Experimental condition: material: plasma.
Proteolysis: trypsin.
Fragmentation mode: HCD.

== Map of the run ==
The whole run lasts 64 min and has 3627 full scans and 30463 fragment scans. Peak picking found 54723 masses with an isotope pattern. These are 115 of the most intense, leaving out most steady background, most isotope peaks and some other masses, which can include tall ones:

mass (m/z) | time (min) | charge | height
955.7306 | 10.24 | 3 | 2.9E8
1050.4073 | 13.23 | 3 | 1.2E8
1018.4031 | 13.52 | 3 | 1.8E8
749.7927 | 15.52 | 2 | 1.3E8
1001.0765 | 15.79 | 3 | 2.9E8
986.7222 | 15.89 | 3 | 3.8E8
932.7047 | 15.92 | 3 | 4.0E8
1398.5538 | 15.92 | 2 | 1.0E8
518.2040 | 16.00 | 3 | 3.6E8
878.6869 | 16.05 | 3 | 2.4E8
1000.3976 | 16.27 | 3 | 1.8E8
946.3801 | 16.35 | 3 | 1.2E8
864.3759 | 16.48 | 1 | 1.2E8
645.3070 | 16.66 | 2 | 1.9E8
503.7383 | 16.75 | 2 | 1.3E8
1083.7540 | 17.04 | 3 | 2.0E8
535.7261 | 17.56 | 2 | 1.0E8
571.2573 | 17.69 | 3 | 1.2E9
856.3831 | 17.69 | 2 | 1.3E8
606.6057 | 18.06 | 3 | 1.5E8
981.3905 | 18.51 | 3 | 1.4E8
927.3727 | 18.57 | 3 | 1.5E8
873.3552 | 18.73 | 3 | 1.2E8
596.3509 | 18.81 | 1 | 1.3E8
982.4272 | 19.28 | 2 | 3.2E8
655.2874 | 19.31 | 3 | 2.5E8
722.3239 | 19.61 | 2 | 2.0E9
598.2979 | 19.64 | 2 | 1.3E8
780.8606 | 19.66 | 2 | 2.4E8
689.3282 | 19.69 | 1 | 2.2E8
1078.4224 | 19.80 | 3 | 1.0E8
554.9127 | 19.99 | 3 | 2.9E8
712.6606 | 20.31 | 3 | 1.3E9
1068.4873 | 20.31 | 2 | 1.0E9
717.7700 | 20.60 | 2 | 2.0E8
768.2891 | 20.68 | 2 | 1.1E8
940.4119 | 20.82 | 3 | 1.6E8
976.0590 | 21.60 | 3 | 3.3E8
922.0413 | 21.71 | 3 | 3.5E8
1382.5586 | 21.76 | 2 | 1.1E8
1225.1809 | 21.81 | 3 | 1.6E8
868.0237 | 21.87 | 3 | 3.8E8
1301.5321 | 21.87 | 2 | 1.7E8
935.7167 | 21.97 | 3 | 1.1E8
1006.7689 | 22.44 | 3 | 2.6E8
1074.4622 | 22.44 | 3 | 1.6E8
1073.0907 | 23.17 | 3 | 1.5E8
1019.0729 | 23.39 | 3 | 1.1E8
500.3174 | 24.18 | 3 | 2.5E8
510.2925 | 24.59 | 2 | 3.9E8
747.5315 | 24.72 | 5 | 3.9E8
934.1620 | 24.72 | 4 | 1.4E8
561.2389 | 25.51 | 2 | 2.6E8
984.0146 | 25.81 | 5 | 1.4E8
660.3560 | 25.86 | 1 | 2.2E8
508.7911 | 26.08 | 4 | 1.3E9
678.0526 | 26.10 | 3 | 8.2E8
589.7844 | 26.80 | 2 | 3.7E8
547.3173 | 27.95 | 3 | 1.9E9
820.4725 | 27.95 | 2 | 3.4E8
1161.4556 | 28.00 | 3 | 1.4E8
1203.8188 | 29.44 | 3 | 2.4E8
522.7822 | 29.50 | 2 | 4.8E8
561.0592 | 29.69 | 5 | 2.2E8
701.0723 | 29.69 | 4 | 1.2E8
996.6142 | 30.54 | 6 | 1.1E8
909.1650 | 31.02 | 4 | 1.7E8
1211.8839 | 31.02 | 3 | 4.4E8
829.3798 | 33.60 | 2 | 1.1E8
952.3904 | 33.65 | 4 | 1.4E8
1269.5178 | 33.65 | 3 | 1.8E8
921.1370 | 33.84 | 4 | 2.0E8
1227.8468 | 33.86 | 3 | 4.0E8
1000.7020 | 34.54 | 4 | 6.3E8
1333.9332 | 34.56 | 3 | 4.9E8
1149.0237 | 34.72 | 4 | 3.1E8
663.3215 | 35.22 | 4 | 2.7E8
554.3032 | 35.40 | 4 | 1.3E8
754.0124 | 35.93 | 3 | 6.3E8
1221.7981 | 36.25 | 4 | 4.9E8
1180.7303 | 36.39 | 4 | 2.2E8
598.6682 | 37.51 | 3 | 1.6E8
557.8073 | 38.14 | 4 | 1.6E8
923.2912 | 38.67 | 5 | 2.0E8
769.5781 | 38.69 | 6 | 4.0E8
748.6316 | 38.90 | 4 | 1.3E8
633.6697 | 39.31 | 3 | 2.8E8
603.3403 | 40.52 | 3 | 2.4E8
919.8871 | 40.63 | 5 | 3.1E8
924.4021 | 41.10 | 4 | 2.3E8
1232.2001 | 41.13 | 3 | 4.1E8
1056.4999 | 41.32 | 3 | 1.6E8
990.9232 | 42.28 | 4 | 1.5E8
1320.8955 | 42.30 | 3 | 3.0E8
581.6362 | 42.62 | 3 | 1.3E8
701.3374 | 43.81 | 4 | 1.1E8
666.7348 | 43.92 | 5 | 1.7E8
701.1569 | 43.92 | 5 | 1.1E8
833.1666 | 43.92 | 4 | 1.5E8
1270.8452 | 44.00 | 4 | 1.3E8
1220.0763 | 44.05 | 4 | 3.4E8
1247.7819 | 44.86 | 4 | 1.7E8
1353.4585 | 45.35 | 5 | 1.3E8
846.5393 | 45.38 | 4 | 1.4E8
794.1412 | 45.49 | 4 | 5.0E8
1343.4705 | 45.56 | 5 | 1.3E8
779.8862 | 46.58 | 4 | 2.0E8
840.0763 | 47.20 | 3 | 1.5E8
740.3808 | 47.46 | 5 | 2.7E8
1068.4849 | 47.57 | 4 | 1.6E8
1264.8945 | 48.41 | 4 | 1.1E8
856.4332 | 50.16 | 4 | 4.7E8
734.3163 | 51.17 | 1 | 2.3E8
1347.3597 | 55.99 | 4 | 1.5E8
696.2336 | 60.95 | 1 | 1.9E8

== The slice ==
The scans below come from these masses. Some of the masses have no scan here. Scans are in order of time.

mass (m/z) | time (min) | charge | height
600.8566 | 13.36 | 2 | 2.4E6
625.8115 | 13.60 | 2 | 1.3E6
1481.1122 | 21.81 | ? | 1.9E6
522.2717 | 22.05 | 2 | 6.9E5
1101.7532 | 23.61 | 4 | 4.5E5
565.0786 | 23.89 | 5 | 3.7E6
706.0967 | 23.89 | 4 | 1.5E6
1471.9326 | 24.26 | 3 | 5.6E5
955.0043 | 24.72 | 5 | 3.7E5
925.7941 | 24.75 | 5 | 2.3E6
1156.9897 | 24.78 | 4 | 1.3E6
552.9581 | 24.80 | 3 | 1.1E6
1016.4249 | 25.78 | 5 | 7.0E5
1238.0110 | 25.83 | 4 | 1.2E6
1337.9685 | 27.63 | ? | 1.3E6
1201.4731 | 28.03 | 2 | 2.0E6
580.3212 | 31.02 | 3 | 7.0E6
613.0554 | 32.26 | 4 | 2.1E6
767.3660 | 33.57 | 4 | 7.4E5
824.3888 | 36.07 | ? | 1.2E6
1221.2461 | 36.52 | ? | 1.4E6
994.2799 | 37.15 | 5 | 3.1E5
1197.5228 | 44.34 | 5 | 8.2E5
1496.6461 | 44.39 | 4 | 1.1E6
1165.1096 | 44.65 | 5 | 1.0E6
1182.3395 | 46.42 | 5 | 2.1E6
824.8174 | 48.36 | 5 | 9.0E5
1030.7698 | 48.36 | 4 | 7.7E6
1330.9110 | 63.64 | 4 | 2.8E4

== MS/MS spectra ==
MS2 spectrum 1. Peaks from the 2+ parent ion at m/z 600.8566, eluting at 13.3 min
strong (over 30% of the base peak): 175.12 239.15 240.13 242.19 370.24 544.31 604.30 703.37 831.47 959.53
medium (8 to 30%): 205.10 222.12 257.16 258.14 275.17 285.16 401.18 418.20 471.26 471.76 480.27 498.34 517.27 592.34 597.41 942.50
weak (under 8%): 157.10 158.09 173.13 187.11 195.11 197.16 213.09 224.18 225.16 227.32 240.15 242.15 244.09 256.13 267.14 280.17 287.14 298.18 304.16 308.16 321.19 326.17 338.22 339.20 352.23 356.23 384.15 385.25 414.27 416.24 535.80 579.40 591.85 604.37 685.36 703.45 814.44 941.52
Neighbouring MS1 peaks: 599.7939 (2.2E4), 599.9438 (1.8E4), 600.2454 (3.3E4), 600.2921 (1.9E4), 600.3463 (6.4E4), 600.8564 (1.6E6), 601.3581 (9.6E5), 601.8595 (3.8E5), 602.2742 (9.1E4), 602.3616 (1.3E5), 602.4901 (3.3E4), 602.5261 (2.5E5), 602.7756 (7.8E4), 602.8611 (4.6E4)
Interpreted peaks: {"175.12": "y1 +R", "304.16": "y2 +E", "418.20": "y3 +N", "517.27": "y4 +V", "604.30": "y5 +S", "703.37": "y6 +V", "831.47": "y7 +K", "416.24": "y7++", "959.53": "y8 +Q", "480.27": "y8++", "544.31": "y9++ +K", "242.19": "b2 +LK", "370.24": "b3 +Q", "498.34": "b4 +K", "597.41": "b5 +V", "158.09": "y1-NH3", "287.14": "y2-NH3", "401.18": "y3-NH3", "685.36": "y6-H2O", "814.44": "y7-NH3", "941.52": "y8-H2O", "942.50": "y8-NH3", "471.26": "y8-H2O++", "471.76": "y8-NH3++", "535.80": "y9-NH3++", "224.18": "b2-H2O", "225.16": "b2-NH3", "352.23": "b3-H2O", "579.40": "b5-H2O", "591.85": "parent-H2O++", "592.34": "parent-NH3++", "187.11": "internal-VS", "244.09": "internal-NE", "257.16": "internal-KQ", "356.23": "internal-QKV", "385.25": "internal-KQK", "414.27": "internal-KVSV"}
Peptide: LKQKVSVNER
Conf.: 99%

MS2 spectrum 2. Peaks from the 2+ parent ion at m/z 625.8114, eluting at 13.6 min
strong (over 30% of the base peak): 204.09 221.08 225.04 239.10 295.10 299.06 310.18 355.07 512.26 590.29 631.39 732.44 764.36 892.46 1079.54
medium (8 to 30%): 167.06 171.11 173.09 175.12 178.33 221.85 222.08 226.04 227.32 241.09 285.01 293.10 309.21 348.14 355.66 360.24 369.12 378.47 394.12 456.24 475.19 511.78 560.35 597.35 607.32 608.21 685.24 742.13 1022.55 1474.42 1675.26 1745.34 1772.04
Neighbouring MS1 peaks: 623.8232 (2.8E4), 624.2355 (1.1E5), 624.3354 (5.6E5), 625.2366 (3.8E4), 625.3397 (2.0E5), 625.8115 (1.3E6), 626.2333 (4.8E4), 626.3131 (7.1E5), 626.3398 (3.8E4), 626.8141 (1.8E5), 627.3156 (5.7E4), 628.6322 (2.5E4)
Interpreted peaks: {"175.12": "y1 +R", "360.24": "y3 +GK", "560.35": "y5 +TV", "631.39": "y6 +A", "732.44": "y7 +T", "892.46": "y8 +C(cam)", "590.29": "y11++ +TGE", "173.09": "b2 +AT"}
Peptide: ATGEC(cam)TATVGKR
Conf.: 99%

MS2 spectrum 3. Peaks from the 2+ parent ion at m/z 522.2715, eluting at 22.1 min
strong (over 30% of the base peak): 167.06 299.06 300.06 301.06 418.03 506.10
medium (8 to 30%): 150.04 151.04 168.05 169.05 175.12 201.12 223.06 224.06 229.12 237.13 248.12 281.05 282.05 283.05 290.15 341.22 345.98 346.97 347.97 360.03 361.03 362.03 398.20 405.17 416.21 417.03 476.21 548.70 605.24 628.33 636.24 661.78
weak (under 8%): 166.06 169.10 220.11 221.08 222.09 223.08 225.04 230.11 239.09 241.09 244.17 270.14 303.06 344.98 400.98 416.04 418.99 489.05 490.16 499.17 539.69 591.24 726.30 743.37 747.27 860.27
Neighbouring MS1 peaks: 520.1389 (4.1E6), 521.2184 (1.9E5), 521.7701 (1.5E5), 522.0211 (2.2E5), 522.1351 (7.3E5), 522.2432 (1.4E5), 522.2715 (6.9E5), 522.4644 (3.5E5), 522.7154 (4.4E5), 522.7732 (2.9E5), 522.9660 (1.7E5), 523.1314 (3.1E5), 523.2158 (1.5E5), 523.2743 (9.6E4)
Interpreted peaks: {"248.12": "y2 +TQ", "416.21": "y4 +PA", "229.12": "b2 +VE", "628.33": "b6", "230.11": "y2-H2O", "398.20": "y4-H2O", "201.12": "a2"}
Peptide: VELGTQPATQ
Conf.: 55%
Other possibilities: other - 45%

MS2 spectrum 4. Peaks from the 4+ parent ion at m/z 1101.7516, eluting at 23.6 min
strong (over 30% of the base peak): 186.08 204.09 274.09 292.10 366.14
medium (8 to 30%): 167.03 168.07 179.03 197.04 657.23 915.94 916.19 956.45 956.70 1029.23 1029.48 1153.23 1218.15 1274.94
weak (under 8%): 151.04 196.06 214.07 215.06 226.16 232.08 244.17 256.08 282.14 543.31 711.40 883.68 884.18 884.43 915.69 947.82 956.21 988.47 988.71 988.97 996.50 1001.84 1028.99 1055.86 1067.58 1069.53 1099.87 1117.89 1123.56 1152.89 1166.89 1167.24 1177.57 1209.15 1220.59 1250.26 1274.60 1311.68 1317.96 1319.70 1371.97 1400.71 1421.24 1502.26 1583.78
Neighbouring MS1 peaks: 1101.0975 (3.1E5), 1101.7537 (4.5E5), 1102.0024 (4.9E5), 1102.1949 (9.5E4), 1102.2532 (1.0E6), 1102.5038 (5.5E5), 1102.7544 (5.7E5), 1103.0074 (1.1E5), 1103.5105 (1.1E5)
Interpreted peaks: -
Peptide: unknown

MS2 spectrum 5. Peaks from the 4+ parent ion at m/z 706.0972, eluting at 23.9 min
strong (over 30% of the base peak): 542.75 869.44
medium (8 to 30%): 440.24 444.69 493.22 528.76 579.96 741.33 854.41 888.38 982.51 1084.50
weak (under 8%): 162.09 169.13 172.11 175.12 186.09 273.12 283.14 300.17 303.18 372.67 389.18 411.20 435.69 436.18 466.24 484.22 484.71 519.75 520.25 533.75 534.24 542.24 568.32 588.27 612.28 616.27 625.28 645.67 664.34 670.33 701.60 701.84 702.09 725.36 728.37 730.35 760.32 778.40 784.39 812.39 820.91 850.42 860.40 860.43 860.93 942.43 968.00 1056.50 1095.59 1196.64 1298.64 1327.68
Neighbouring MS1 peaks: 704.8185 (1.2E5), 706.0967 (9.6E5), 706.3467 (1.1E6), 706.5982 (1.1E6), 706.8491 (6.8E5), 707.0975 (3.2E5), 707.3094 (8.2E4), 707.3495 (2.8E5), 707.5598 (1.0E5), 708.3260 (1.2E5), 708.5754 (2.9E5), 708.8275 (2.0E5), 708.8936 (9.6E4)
Interpreted peaks: {"175.12": "y1 +R", "303.18": "y3 +GA", "440.24": "y4 +H", "612.28": "y6 +GD", "741.33": "y7 +E", "854.41": "y8 +I", "982.51": "y9 +K", "1095.59": "y10 +L", "1196.64": "y11 +T", "1327.68": "y12 +M", "664.34": "y12++", "728.37": "y13++ +Q", "820.91": "y15++ +GQ", "869.44": "y16++ +P", "579.96": "y16+++", "778.40": "y21+++", "850.42": "y23+++ +SE", "273.12": "b3 +SGQ", "760.32": "b7", "888.38": "b8 +Q", "444.69": "b8++", "493.22": "b9++ +P", "1084.50": "b10 +V", "542.75": "b10++", "860.43": "y16-H2O++", "860.93": "y16-NH3++", "435.69": "b8-H2O++", "436.18": "b8-NH3++", "484.22": "b9-H2O++", "533.75": "b10-H2O++", "534.24": "b10-NH3++", "1056.50": "a10", "701.60": "parent-H2O++++", "701.84": "parent-NH3++++", "186.09": "internal-GQ", "283.14": "internal-PGQ", "411.20": "internal-PGQQ", "542.24": "internal-PGQQM", "702.09": "parent-NH3++++ 13C"}
Peptide: SGQSEDRQPVPGQQMTLKIEGDHGAR
Conf.: 99%

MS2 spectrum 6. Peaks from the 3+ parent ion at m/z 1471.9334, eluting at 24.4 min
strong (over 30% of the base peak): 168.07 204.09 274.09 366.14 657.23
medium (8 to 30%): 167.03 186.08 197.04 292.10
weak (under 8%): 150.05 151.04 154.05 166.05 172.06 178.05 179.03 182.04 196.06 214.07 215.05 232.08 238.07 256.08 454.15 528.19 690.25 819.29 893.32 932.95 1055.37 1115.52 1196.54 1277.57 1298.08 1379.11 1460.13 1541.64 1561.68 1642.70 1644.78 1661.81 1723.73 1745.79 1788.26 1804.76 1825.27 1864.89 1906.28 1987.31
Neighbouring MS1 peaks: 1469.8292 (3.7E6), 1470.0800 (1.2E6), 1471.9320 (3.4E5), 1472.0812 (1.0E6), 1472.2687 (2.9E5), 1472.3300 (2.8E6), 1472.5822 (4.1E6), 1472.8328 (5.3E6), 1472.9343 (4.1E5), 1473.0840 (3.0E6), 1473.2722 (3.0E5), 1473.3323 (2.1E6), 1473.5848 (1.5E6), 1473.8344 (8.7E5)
Interpreted peaks: -
Peptide: none found

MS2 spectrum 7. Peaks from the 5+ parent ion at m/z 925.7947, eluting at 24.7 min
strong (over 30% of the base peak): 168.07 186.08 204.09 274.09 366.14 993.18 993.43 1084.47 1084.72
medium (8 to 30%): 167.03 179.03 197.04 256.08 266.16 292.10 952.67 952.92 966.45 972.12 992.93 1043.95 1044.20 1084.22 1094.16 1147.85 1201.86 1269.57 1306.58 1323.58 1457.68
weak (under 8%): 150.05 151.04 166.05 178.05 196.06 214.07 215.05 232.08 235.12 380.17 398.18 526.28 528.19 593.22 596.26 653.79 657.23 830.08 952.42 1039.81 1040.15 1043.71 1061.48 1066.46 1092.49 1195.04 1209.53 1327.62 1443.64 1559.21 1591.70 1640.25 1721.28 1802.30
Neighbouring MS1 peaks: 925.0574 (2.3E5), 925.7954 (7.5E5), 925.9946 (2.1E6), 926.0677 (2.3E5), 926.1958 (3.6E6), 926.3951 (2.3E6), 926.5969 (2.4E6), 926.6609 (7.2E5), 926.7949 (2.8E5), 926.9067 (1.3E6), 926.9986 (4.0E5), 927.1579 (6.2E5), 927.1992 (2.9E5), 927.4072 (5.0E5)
Interpreted peaks: {"596.26": "y4", "966.45": "y7 +LQE", "1209.53": "y10 +GAD", "1306.58": "y11 +P", "653.79": "y11++", "1443.64": "y12 +H", "398.18": "b3 +YPH", "526.28": "b4 +K", "380.17": "b3-H2O", "168.07": "HexNAc-2H2O oxonium", "186.08": "HexNAc-H2O oxonium", "204.09": "HexNAc oxonium", "274.09": "NeuAc-H2O oxonium", "292.10": "NeuAc oxonium", "366.14": "HexHexNAc oxonium", "528.19": "Hex2HexNAc oxonium", "657.23": "HexHexNAcNeuAc oxonium", "972.12": "Y1+++", "1039.81": "Y2+++", "1147.85": "Y4+++", "1201.86": "Y5+++", "1457.68": "Y1++", "1559.21": "Y2++", "1640.25": "Y3++", "1721.28": "Y4++", "1802.30": "Y5++", "235.12": "internal-PH", "266.16": "internal-HK", "1040.15": "Y2+++ 13C"}
Peptide: YPHKPEINSTTHPGADLQENFC(cam)R, carrying an N-glycan of composition HexNAc4Hex5NeuAc1 (+1913.677 Da) at an undetermined site
Conf.: 90%

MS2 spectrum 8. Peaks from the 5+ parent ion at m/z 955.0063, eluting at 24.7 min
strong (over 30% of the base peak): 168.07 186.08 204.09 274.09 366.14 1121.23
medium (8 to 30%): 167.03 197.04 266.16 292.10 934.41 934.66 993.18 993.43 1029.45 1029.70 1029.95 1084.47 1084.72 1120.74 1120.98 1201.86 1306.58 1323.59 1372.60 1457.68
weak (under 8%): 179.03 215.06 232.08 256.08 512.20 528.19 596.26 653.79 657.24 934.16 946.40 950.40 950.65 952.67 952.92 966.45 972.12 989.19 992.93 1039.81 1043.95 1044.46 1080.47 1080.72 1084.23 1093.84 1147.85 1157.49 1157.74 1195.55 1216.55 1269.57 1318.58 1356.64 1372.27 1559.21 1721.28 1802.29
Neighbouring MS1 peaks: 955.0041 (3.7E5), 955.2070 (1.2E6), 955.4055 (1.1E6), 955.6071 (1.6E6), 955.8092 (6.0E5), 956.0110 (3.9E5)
Interpreted peaks: -
Peptide: unidentified

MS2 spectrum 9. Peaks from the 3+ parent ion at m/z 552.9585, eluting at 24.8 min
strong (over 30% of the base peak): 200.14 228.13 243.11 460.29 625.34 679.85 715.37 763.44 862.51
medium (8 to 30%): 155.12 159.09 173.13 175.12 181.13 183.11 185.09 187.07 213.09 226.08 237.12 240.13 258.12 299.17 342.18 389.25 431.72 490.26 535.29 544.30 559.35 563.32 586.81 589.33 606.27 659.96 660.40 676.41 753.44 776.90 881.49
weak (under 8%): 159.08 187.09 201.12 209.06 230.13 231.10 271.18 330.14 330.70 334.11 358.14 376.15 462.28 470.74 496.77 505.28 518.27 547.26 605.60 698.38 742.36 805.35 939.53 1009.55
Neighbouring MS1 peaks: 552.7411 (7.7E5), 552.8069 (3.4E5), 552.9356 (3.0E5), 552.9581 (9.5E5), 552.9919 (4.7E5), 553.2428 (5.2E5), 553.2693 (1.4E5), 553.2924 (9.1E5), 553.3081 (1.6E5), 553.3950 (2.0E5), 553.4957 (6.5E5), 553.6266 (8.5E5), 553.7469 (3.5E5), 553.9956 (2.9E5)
Interpreted peaks: {"175.12": "y1 +R", "625.34": "y6", "753.44": "y7 +K", "881.49": "y8 +Q", "1009.55": "y9 +Q", "505.28": "y9++", "586.81": "y10++ +Y", "679.85": "y11++ +W", "715.37": "y12++ +A", "228.13": "b2 +NL", "299.17": "b3 +A", "496.77": "y9-NH3++", "200.14": "a2", "271.18": "a3", "606.27": "internal-WYQQ", "159.09": "immonium W"}
Peptide: NLAWYQQKPGQAPR
Conf.: 99%

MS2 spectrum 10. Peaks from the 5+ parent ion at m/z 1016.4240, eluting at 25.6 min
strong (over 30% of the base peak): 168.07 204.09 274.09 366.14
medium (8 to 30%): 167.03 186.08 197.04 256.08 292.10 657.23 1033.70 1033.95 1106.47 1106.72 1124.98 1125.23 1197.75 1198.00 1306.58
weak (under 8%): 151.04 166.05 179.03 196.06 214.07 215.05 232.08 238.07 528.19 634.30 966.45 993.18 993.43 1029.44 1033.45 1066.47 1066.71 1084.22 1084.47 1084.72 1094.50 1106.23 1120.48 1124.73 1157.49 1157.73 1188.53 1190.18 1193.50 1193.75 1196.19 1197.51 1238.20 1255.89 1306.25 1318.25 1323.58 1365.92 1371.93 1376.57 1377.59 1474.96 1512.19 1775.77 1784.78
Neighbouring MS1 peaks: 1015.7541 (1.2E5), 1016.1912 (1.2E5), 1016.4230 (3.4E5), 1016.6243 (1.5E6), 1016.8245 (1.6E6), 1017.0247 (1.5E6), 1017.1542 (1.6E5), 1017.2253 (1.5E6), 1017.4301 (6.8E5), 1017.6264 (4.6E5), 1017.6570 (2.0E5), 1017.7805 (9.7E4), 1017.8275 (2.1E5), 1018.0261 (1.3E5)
Interpreted peaks: -
Peptide: no peptide assigned

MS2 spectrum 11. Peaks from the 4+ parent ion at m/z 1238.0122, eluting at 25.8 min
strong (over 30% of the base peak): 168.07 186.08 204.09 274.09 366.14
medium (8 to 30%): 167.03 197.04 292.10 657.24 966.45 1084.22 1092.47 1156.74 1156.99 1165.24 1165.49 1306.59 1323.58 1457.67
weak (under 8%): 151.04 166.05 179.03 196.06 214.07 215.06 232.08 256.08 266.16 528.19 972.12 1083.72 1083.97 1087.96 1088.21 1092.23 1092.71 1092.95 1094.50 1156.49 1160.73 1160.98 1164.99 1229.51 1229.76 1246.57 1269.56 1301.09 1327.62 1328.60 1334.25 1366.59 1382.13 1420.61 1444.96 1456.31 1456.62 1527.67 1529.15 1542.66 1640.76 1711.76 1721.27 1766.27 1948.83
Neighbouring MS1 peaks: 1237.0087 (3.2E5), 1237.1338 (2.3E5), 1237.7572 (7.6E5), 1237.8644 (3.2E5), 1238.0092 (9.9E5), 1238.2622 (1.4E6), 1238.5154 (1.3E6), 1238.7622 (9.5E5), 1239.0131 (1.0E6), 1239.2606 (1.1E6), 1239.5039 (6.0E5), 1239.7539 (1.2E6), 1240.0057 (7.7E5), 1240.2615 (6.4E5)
Interpreted peaks: -
Peptide: not identified

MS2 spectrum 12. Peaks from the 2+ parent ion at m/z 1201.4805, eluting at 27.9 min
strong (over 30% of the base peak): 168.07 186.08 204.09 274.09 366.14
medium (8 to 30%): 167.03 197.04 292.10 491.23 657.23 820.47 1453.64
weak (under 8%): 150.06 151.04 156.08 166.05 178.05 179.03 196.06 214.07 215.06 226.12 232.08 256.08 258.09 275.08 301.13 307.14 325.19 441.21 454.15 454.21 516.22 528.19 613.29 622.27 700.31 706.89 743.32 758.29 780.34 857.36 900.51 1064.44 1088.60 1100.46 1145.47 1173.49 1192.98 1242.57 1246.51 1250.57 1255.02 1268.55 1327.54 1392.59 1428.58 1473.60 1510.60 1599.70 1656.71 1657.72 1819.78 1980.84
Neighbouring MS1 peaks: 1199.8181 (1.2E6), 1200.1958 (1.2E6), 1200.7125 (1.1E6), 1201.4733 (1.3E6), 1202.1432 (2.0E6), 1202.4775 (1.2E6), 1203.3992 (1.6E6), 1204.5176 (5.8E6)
Interpreted peaks: {"156.08": "y1 +H", "758.29": "y6", "857.36": "y7 +V", "1100.46": "y9 +GW", "1268.55": "y11 +PA", "1428.58": "y12 +C(cam)", "1064.44": "y19++", "275.08": "b2 +C(cam)N", "1192.98": "parent-NH3++"}
Peptide: C(cam)NPGTGQC(cam)VC(cam)PAGWVGEQC(cam)QH
Conf.: 90%

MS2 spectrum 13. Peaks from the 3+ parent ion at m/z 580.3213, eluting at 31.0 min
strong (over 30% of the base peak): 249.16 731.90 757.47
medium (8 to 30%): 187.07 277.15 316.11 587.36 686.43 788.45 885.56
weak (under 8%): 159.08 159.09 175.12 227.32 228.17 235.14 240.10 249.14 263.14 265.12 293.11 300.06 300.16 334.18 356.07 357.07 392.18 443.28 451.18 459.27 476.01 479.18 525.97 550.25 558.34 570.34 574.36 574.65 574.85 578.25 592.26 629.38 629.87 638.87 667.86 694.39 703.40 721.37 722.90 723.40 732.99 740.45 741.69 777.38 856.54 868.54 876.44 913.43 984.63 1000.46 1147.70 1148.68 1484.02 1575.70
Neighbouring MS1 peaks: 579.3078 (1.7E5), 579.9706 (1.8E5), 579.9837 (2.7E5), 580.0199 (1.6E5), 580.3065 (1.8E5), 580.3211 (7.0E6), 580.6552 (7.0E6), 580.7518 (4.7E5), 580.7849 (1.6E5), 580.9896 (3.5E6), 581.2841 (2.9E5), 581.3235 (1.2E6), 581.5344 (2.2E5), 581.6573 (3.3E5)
Interpreted peaks: {"587.36": "y5", "686.43": "y6 +V", "757.47": "y7 +A", "885.56": "y8 +K", "443.28": "y8++", "984.63": "y9 +V", "1147.70": "y10 +Y", "574.36": "y10++", "638.87": "y11++ +E", "703.40": "y12++ +E", "731.90": "y13++ +G", "788.45": "y14++ +L", "525.97": "y14+++", "277.15": "b2 +YL", "334.18": "b3 +G", "592.26": "b5 +EE", "570.34": "y5-NH3", "740.45": "y7-NH3", "868.54": "y8-NH3", "629.87": "y11-H2O++", "694.39": "y12-H2O++", "722.90": "y13-H2O++", "723.40": "y13-NH3++", "249.16": "a2", "574.65": "parent-NH3+++", "159.08": "internal-GE-CO", "187.07": "internal-GE", "228.17": "internal-VK", "235.14": "internal-YV-CO", "263.14": "internal-YV", "265.12": "internal-EY-CO", "293.11": "internal-EY", "300.16": "internal-LGE", "316.11": "internal-GEE", "392.18": "internal-EYV", "479.18": "internal-GEEY"}
Peptide: YLGEEYVKAVGNLRK
Conf.: 99%

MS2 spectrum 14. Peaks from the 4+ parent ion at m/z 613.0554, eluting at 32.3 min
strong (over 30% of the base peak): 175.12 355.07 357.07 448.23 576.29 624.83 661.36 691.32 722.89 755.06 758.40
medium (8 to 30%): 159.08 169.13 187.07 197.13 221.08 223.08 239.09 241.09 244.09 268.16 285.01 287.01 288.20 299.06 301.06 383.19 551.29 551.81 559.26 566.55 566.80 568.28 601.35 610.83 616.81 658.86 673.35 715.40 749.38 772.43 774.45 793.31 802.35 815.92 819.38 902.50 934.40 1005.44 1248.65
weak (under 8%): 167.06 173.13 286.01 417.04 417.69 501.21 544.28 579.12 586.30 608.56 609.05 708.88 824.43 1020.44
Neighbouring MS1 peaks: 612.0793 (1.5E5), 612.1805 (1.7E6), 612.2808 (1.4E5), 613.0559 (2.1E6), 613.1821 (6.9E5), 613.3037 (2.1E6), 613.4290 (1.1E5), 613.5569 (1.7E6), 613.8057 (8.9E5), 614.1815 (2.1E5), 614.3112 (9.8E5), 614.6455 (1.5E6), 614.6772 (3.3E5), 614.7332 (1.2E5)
Interpreted peaks: {"175.12": "y1 +R", "288.20": "y2 +I", "448.23": "y3 +C(cam)", "576.29": "y4 +Q", "691.32": "y5 +D", "819.38": "y6 +Q", "934.40": "y7 +D", "1005.44": "y8 +A", "501.21": "b4", "568.28": "b9++", "1248.65": "b10 +L", "624.83": "b10++", "673.35": "b11++ +P", "722.89": "b12++ +V", "758.40": "b13++ +A", "815.92": "b14++ +D", "544.28": "b14+++", "559.26": "y4-NH3", "802.35": "y6-NH3", "608.56": "parent-H2O++++", "268.16": "internal-PVA", "383.19": "internal-PVAD"}
Peptide: FTDHLKYVMLPVADQDQC(cam)IR
Conf.: 99%

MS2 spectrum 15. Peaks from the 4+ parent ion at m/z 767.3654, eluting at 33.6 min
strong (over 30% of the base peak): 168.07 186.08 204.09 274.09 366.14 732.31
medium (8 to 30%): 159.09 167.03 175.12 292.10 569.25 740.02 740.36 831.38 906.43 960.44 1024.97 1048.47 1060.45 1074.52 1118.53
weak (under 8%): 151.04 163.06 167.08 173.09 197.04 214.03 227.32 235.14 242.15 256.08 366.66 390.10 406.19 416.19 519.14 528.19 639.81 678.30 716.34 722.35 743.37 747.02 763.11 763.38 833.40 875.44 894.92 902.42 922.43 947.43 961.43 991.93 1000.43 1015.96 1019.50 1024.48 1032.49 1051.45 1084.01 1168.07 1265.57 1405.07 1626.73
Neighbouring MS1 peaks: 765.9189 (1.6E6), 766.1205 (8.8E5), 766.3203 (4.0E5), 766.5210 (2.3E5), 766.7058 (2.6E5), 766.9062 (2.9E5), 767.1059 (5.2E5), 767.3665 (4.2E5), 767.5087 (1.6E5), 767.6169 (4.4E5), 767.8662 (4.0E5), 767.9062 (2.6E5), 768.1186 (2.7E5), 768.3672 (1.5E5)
Interpreted peaks: {"175.12": "y1 +R", "406.19": "y3 +C(cam)A", "569.25": "y4 +Y", "732.31": "y5 +Y", "366.66": "y5++", "831.38": "y6 +V", "416.19": "y6++", "902.42": "y7 +A", "894.92": "y15++", "960.44": "y16++ +M", "1024.48": "y17++ +Q", "743.37": "b7", "906.43": "b8 +Y", "1019.50": "b9 +L", "639.81": "b11++ +QM", "740.36": "b13++ +NS", "1032.49": "b18++", "722.35": "b19+++ +T", "1118.53": "b20++ +A", "1168.07": "b21++ +V", "833.40": "b22+++ +Y", "1015.96": "y17-NH3++", "1074.52": "b19-NH3++", "763.11": "parent-NH3++++"}
Peptide: DNAKNSLYLQMNSLRAEDTAVYYC(cam)AR
Conf.: 99%

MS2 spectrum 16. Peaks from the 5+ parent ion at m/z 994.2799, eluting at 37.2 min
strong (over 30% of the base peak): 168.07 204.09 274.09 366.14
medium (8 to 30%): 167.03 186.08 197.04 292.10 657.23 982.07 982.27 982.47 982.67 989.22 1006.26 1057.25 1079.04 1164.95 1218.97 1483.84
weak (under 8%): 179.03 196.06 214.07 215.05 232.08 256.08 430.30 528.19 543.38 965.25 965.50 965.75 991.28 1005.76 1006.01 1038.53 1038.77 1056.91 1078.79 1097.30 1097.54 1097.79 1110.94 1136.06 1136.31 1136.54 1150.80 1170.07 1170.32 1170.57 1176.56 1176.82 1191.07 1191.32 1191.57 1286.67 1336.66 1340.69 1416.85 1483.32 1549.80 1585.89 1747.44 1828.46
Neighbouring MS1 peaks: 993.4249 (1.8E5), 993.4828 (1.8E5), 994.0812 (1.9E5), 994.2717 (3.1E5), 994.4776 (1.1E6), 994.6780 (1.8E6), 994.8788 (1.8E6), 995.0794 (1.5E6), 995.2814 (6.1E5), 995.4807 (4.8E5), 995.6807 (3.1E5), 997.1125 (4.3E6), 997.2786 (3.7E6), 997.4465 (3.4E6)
Interpreted peaks: -
Peptide: not identified

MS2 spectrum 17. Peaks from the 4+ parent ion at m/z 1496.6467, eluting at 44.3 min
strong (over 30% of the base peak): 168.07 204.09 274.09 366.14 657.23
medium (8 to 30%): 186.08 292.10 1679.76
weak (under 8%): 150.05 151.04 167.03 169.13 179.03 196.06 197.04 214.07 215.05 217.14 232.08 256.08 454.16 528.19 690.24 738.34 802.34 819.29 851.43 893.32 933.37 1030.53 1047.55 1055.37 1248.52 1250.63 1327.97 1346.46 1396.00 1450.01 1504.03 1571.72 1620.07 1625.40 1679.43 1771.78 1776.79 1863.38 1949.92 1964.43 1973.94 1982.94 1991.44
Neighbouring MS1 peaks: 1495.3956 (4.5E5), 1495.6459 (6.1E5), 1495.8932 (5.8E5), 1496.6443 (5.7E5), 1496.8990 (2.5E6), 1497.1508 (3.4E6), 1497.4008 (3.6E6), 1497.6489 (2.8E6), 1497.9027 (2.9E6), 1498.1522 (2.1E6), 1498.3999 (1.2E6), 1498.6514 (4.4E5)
Interpreted peaks: -
Peptide: not identified

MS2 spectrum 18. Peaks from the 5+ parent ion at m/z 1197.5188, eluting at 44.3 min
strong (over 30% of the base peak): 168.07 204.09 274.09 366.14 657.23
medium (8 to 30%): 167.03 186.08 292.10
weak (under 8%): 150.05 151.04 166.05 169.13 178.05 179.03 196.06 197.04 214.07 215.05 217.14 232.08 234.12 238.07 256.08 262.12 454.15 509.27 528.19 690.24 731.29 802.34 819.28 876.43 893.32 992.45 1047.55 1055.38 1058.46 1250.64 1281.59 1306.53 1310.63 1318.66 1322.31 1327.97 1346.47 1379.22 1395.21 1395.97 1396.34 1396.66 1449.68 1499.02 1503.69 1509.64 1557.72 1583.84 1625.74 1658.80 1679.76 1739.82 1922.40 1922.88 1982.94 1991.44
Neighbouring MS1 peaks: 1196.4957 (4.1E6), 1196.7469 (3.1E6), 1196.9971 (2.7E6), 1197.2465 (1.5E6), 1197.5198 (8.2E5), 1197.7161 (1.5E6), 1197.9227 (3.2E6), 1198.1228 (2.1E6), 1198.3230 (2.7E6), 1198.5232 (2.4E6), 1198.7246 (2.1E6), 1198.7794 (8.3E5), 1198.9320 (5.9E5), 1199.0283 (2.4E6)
Interpreted peaks: -
Peptide: no peptide assigned

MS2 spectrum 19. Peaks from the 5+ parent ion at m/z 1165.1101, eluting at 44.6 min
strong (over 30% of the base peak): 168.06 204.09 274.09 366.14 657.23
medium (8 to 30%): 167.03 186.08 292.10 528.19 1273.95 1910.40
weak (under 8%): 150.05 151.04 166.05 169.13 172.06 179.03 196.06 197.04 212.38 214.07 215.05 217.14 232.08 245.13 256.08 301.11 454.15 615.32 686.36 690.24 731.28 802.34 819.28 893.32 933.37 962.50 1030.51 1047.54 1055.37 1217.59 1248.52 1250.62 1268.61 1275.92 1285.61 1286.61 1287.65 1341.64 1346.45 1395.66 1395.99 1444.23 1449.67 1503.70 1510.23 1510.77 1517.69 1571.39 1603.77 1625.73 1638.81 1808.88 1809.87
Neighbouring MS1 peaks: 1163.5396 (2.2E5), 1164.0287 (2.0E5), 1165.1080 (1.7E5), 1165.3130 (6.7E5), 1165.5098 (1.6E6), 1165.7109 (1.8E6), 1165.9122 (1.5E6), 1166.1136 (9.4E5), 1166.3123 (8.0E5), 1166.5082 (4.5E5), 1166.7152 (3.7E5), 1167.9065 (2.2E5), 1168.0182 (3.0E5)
Interpreted peaks: -
Peptide: no confident match

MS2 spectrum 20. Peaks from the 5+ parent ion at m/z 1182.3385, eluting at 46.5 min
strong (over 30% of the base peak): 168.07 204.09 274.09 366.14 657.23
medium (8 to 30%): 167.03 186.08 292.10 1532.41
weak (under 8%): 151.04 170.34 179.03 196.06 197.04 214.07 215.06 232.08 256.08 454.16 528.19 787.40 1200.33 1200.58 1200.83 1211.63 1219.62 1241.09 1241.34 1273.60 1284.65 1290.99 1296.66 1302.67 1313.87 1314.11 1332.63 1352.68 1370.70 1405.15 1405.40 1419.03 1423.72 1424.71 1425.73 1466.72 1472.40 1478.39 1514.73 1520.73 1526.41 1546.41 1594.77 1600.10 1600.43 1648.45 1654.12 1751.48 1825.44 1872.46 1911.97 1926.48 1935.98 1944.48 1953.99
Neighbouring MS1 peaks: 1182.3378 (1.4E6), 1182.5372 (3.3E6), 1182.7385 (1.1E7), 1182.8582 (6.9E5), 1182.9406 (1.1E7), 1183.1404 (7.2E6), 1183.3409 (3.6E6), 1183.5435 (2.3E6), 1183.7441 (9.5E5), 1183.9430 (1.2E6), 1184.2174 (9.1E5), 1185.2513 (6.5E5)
Interpreted peaks: -
Peptide: unknown

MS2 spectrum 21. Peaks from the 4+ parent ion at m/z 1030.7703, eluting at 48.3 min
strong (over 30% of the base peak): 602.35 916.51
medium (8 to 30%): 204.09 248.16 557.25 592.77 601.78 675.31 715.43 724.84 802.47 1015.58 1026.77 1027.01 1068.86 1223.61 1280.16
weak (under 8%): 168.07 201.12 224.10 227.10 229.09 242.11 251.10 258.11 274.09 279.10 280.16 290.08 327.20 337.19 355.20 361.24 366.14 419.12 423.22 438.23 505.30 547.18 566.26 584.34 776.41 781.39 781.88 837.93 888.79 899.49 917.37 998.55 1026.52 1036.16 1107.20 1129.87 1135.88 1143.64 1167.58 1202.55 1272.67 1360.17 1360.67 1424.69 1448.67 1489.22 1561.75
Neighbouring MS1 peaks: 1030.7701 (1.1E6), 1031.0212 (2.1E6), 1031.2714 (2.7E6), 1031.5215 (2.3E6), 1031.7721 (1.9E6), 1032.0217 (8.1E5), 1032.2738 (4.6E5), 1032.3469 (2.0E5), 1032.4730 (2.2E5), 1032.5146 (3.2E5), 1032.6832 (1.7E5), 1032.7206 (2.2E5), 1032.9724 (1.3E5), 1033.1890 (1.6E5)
Interpreted peaks: {"248.16": "y2 +TK", "361.24": "y3 +I", "505.30": "y5 +GS", "602.35": "y6 +P", "715.43": "y7 +L", "802.47": "y8 +S", "916.51": "y9 +N", "1015.58": "y10 +V", "1143.64": "y11 +Q", "1272.67": "y12 +E", "229.09": "b2 +NN", "917.37": "b8", "566.26": "b10++ +LT", "1202.55": "b11 +A", "601.78": "b11++", "675.31": "b12++ +F", "1448.67": "b13 +V", "724.84": "b13++", "781.39": "b14++ +L", "837.93": "b15++ +I", "1223.61": "b22++", "1280.16": "b23++ +I", "1360.17": "b24++ +C(cam)", "1424.69": "b25++ +E", "1489.22": "b26++ +E", "1068.86": "b28+++ +QV", "1135.88": "b30+++ +NS", "584.34": "y6-H2O", "899.49": "y9-NH3", "998.55": "y10-NH3", "557.25": "b10-H2O++", "592.77": "b11-H2O++", "1026.52": "parent-NH3++++", "201.12": "internal-IS", "224.10": "internal-PGS-H2O", "242.11": "internal-PGS", "258.11": "internal-QE", "290.08": "internal-C(cam)E", "355.20": "internal-SLPG", "419.12": "internal-C(cam)EE", "547.18": "internal-C(cam)EEQ", "781.88": "b14++ 13C", "1026.77": "parent-NH3++++ 13C", "1027.01": "parent-NH3++++ 13C2", "1360.67": "b24++ 13C"}
Peptide: NNNEKDMALTAFVLISLQEAKDIC(cam)EEQVNSLPGSITK
Conf.: 99%

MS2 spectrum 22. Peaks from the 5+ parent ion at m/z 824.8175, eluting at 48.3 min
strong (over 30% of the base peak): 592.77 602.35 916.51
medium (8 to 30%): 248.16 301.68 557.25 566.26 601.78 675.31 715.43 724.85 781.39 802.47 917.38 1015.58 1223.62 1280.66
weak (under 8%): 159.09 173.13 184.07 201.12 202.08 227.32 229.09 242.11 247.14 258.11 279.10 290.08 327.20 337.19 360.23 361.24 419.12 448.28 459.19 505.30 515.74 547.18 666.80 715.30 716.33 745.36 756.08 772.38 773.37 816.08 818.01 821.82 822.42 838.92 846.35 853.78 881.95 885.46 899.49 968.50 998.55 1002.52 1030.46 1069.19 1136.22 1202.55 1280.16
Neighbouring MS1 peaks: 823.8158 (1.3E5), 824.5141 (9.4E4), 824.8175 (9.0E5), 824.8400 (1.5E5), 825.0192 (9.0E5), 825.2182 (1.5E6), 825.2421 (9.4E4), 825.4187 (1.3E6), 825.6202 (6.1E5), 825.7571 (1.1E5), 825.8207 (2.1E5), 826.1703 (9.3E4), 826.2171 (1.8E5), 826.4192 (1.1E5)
The same neutral mass as scan 21, at another charge and at about the same time. Recurring here: that scan's y2, y3, y5, y6, y7, y8, y9 and y10.
Interpreted peaks: {"248.16": "y2 +TK", "361.24": "y3 +I", "448.28": "y4 +S", "505.30": "y5 +G", "602.35": "y6 +P", "301.68": "y6++", "715.43": "y7 +L", "802.47": "y8 +S", "916.51": "y9 +N", "1015.58": "y10 +V", "229.09": "b2 +NN", "715.30": "b6", "846.35": "b7 +M", "917.38": "b8 +A", "459.19": "b8++", "1030.46": "b9 +L", "515.74": "b9++", "566.26": "b10++ +T", "1202.55": "b11 +A", "601.78": "b11++", "675.31": "b12++ +F", "724.85": "b13++ +V", "781.39": "b14++ +L", "1223.62": "b22++", "816.08": "b22+++", "1280.16": "b23++ +I", "853.78": "b23+++", "899.49": "y9-NH3", "998.55": "y10-NH3", "557.25": "b10-H2O++", "592.77": "b11-H2O++", "666.80": "b12-NH3++", "716.33": "b13-NH3++", "772.38": "b14-H2O++", "173.13": "internal-IS-CO", "184.07": "internal-NS-H2O", "201.12": "internal-IS", "202.08": "internal-NS", "242.11": "internal-PGS", "247.14": "internal-FV", "258.11": "internal-QE", "290.08": "internal-C(cam)E", "360.23": "internal-FVL", "419.12": "internal-C(cam)EE", "547.18": "internal-C(cam)EEQ", "1280.66": "b23++ 13C"}
Peptide: NNNEKDMALTAFVLISLQEAKDIC(cam)EEQVNSLPGSITK
Conf.: 99%

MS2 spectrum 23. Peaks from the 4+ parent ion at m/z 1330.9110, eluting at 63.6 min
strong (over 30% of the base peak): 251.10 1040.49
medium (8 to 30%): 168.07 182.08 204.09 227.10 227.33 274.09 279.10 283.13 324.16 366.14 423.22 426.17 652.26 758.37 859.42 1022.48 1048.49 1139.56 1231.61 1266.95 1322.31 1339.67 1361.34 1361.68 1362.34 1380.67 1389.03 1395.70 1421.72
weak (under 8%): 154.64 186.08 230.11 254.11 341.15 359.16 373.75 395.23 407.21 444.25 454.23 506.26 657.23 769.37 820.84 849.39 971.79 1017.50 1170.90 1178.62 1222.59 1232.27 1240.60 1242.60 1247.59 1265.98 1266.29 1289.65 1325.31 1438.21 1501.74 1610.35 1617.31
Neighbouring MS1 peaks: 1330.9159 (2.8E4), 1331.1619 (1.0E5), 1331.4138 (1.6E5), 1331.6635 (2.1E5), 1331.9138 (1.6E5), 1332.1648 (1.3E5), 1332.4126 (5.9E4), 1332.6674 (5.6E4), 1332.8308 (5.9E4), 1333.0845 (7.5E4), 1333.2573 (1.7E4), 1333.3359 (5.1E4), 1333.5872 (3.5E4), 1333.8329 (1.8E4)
Interpreted peaks: -
Peptide: no confident match

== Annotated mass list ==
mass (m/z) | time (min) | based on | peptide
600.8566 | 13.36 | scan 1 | LKQKVSVNER
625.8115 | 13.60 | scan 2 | ATGEC(cam)TATVGKR
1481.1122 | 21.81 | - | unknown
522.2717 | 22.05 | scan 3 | VELGTQPATQ (uncertain)
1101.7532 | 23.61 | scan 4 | unknown
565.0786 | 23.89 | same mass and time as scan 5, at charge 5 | SGQSEDRQPVPGQQMTLKIEGDHGAR
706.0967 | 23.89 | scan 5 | SGQSEDRQPVPGQQMTLKIEGDHGAR
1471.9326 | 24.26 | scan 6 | unknown
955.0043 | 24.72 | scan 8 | unknown
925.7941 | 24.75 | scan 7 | YPHKPEINSTTHPGADLQENFC(cam)R and an N-glycan of composition HexNAc4Hex5NeuAc1 (+1913.677 Da), position not fixed by the fragments
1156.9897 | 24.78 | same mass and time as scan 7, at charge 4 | YPHKPEINSTTHPGADLQENFC(cam)R + an N-glycan of composition HexNAc4Hex5NeuAc1 (+1913.677 Da) (site open)
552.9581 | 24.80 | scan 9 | NLAWYQQKPGQAPR
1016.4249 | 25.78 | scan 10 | unknown
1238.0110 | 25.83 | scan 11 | unknown
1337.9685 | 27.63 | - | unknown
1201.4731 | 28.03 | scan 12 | C(cam)NPGTGQC(cam)VC(cam)PAGWVGEQC(cam)QH
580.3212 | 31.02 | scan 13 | YLGEEYVKAVGNLRK
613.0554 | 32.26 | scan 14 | FTDHLKYVMLPVADQDQC(cam)IR
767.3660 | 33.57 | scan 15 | DNAKNSLYLQMNSLRAEDTAVYYC(cam)AR
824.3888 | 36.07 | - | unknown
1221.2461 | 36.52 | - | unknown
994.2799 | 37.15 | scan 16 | unknown
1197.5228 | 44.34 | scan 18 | unknown
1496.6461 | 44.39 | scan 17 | unknown
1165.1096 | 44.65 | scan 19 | unknown
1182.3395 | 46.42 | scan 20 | unknown
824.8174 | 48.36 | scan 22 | NNNEKDMALTAFVLISLQEAKDIC(cam)EEQVNSLPGSITK
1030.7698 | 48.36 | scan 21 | NNNEKDMALTAFVLISLQEAKDIC(cam)EEQVNSLPGSITK
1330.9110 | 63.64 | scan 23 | unknown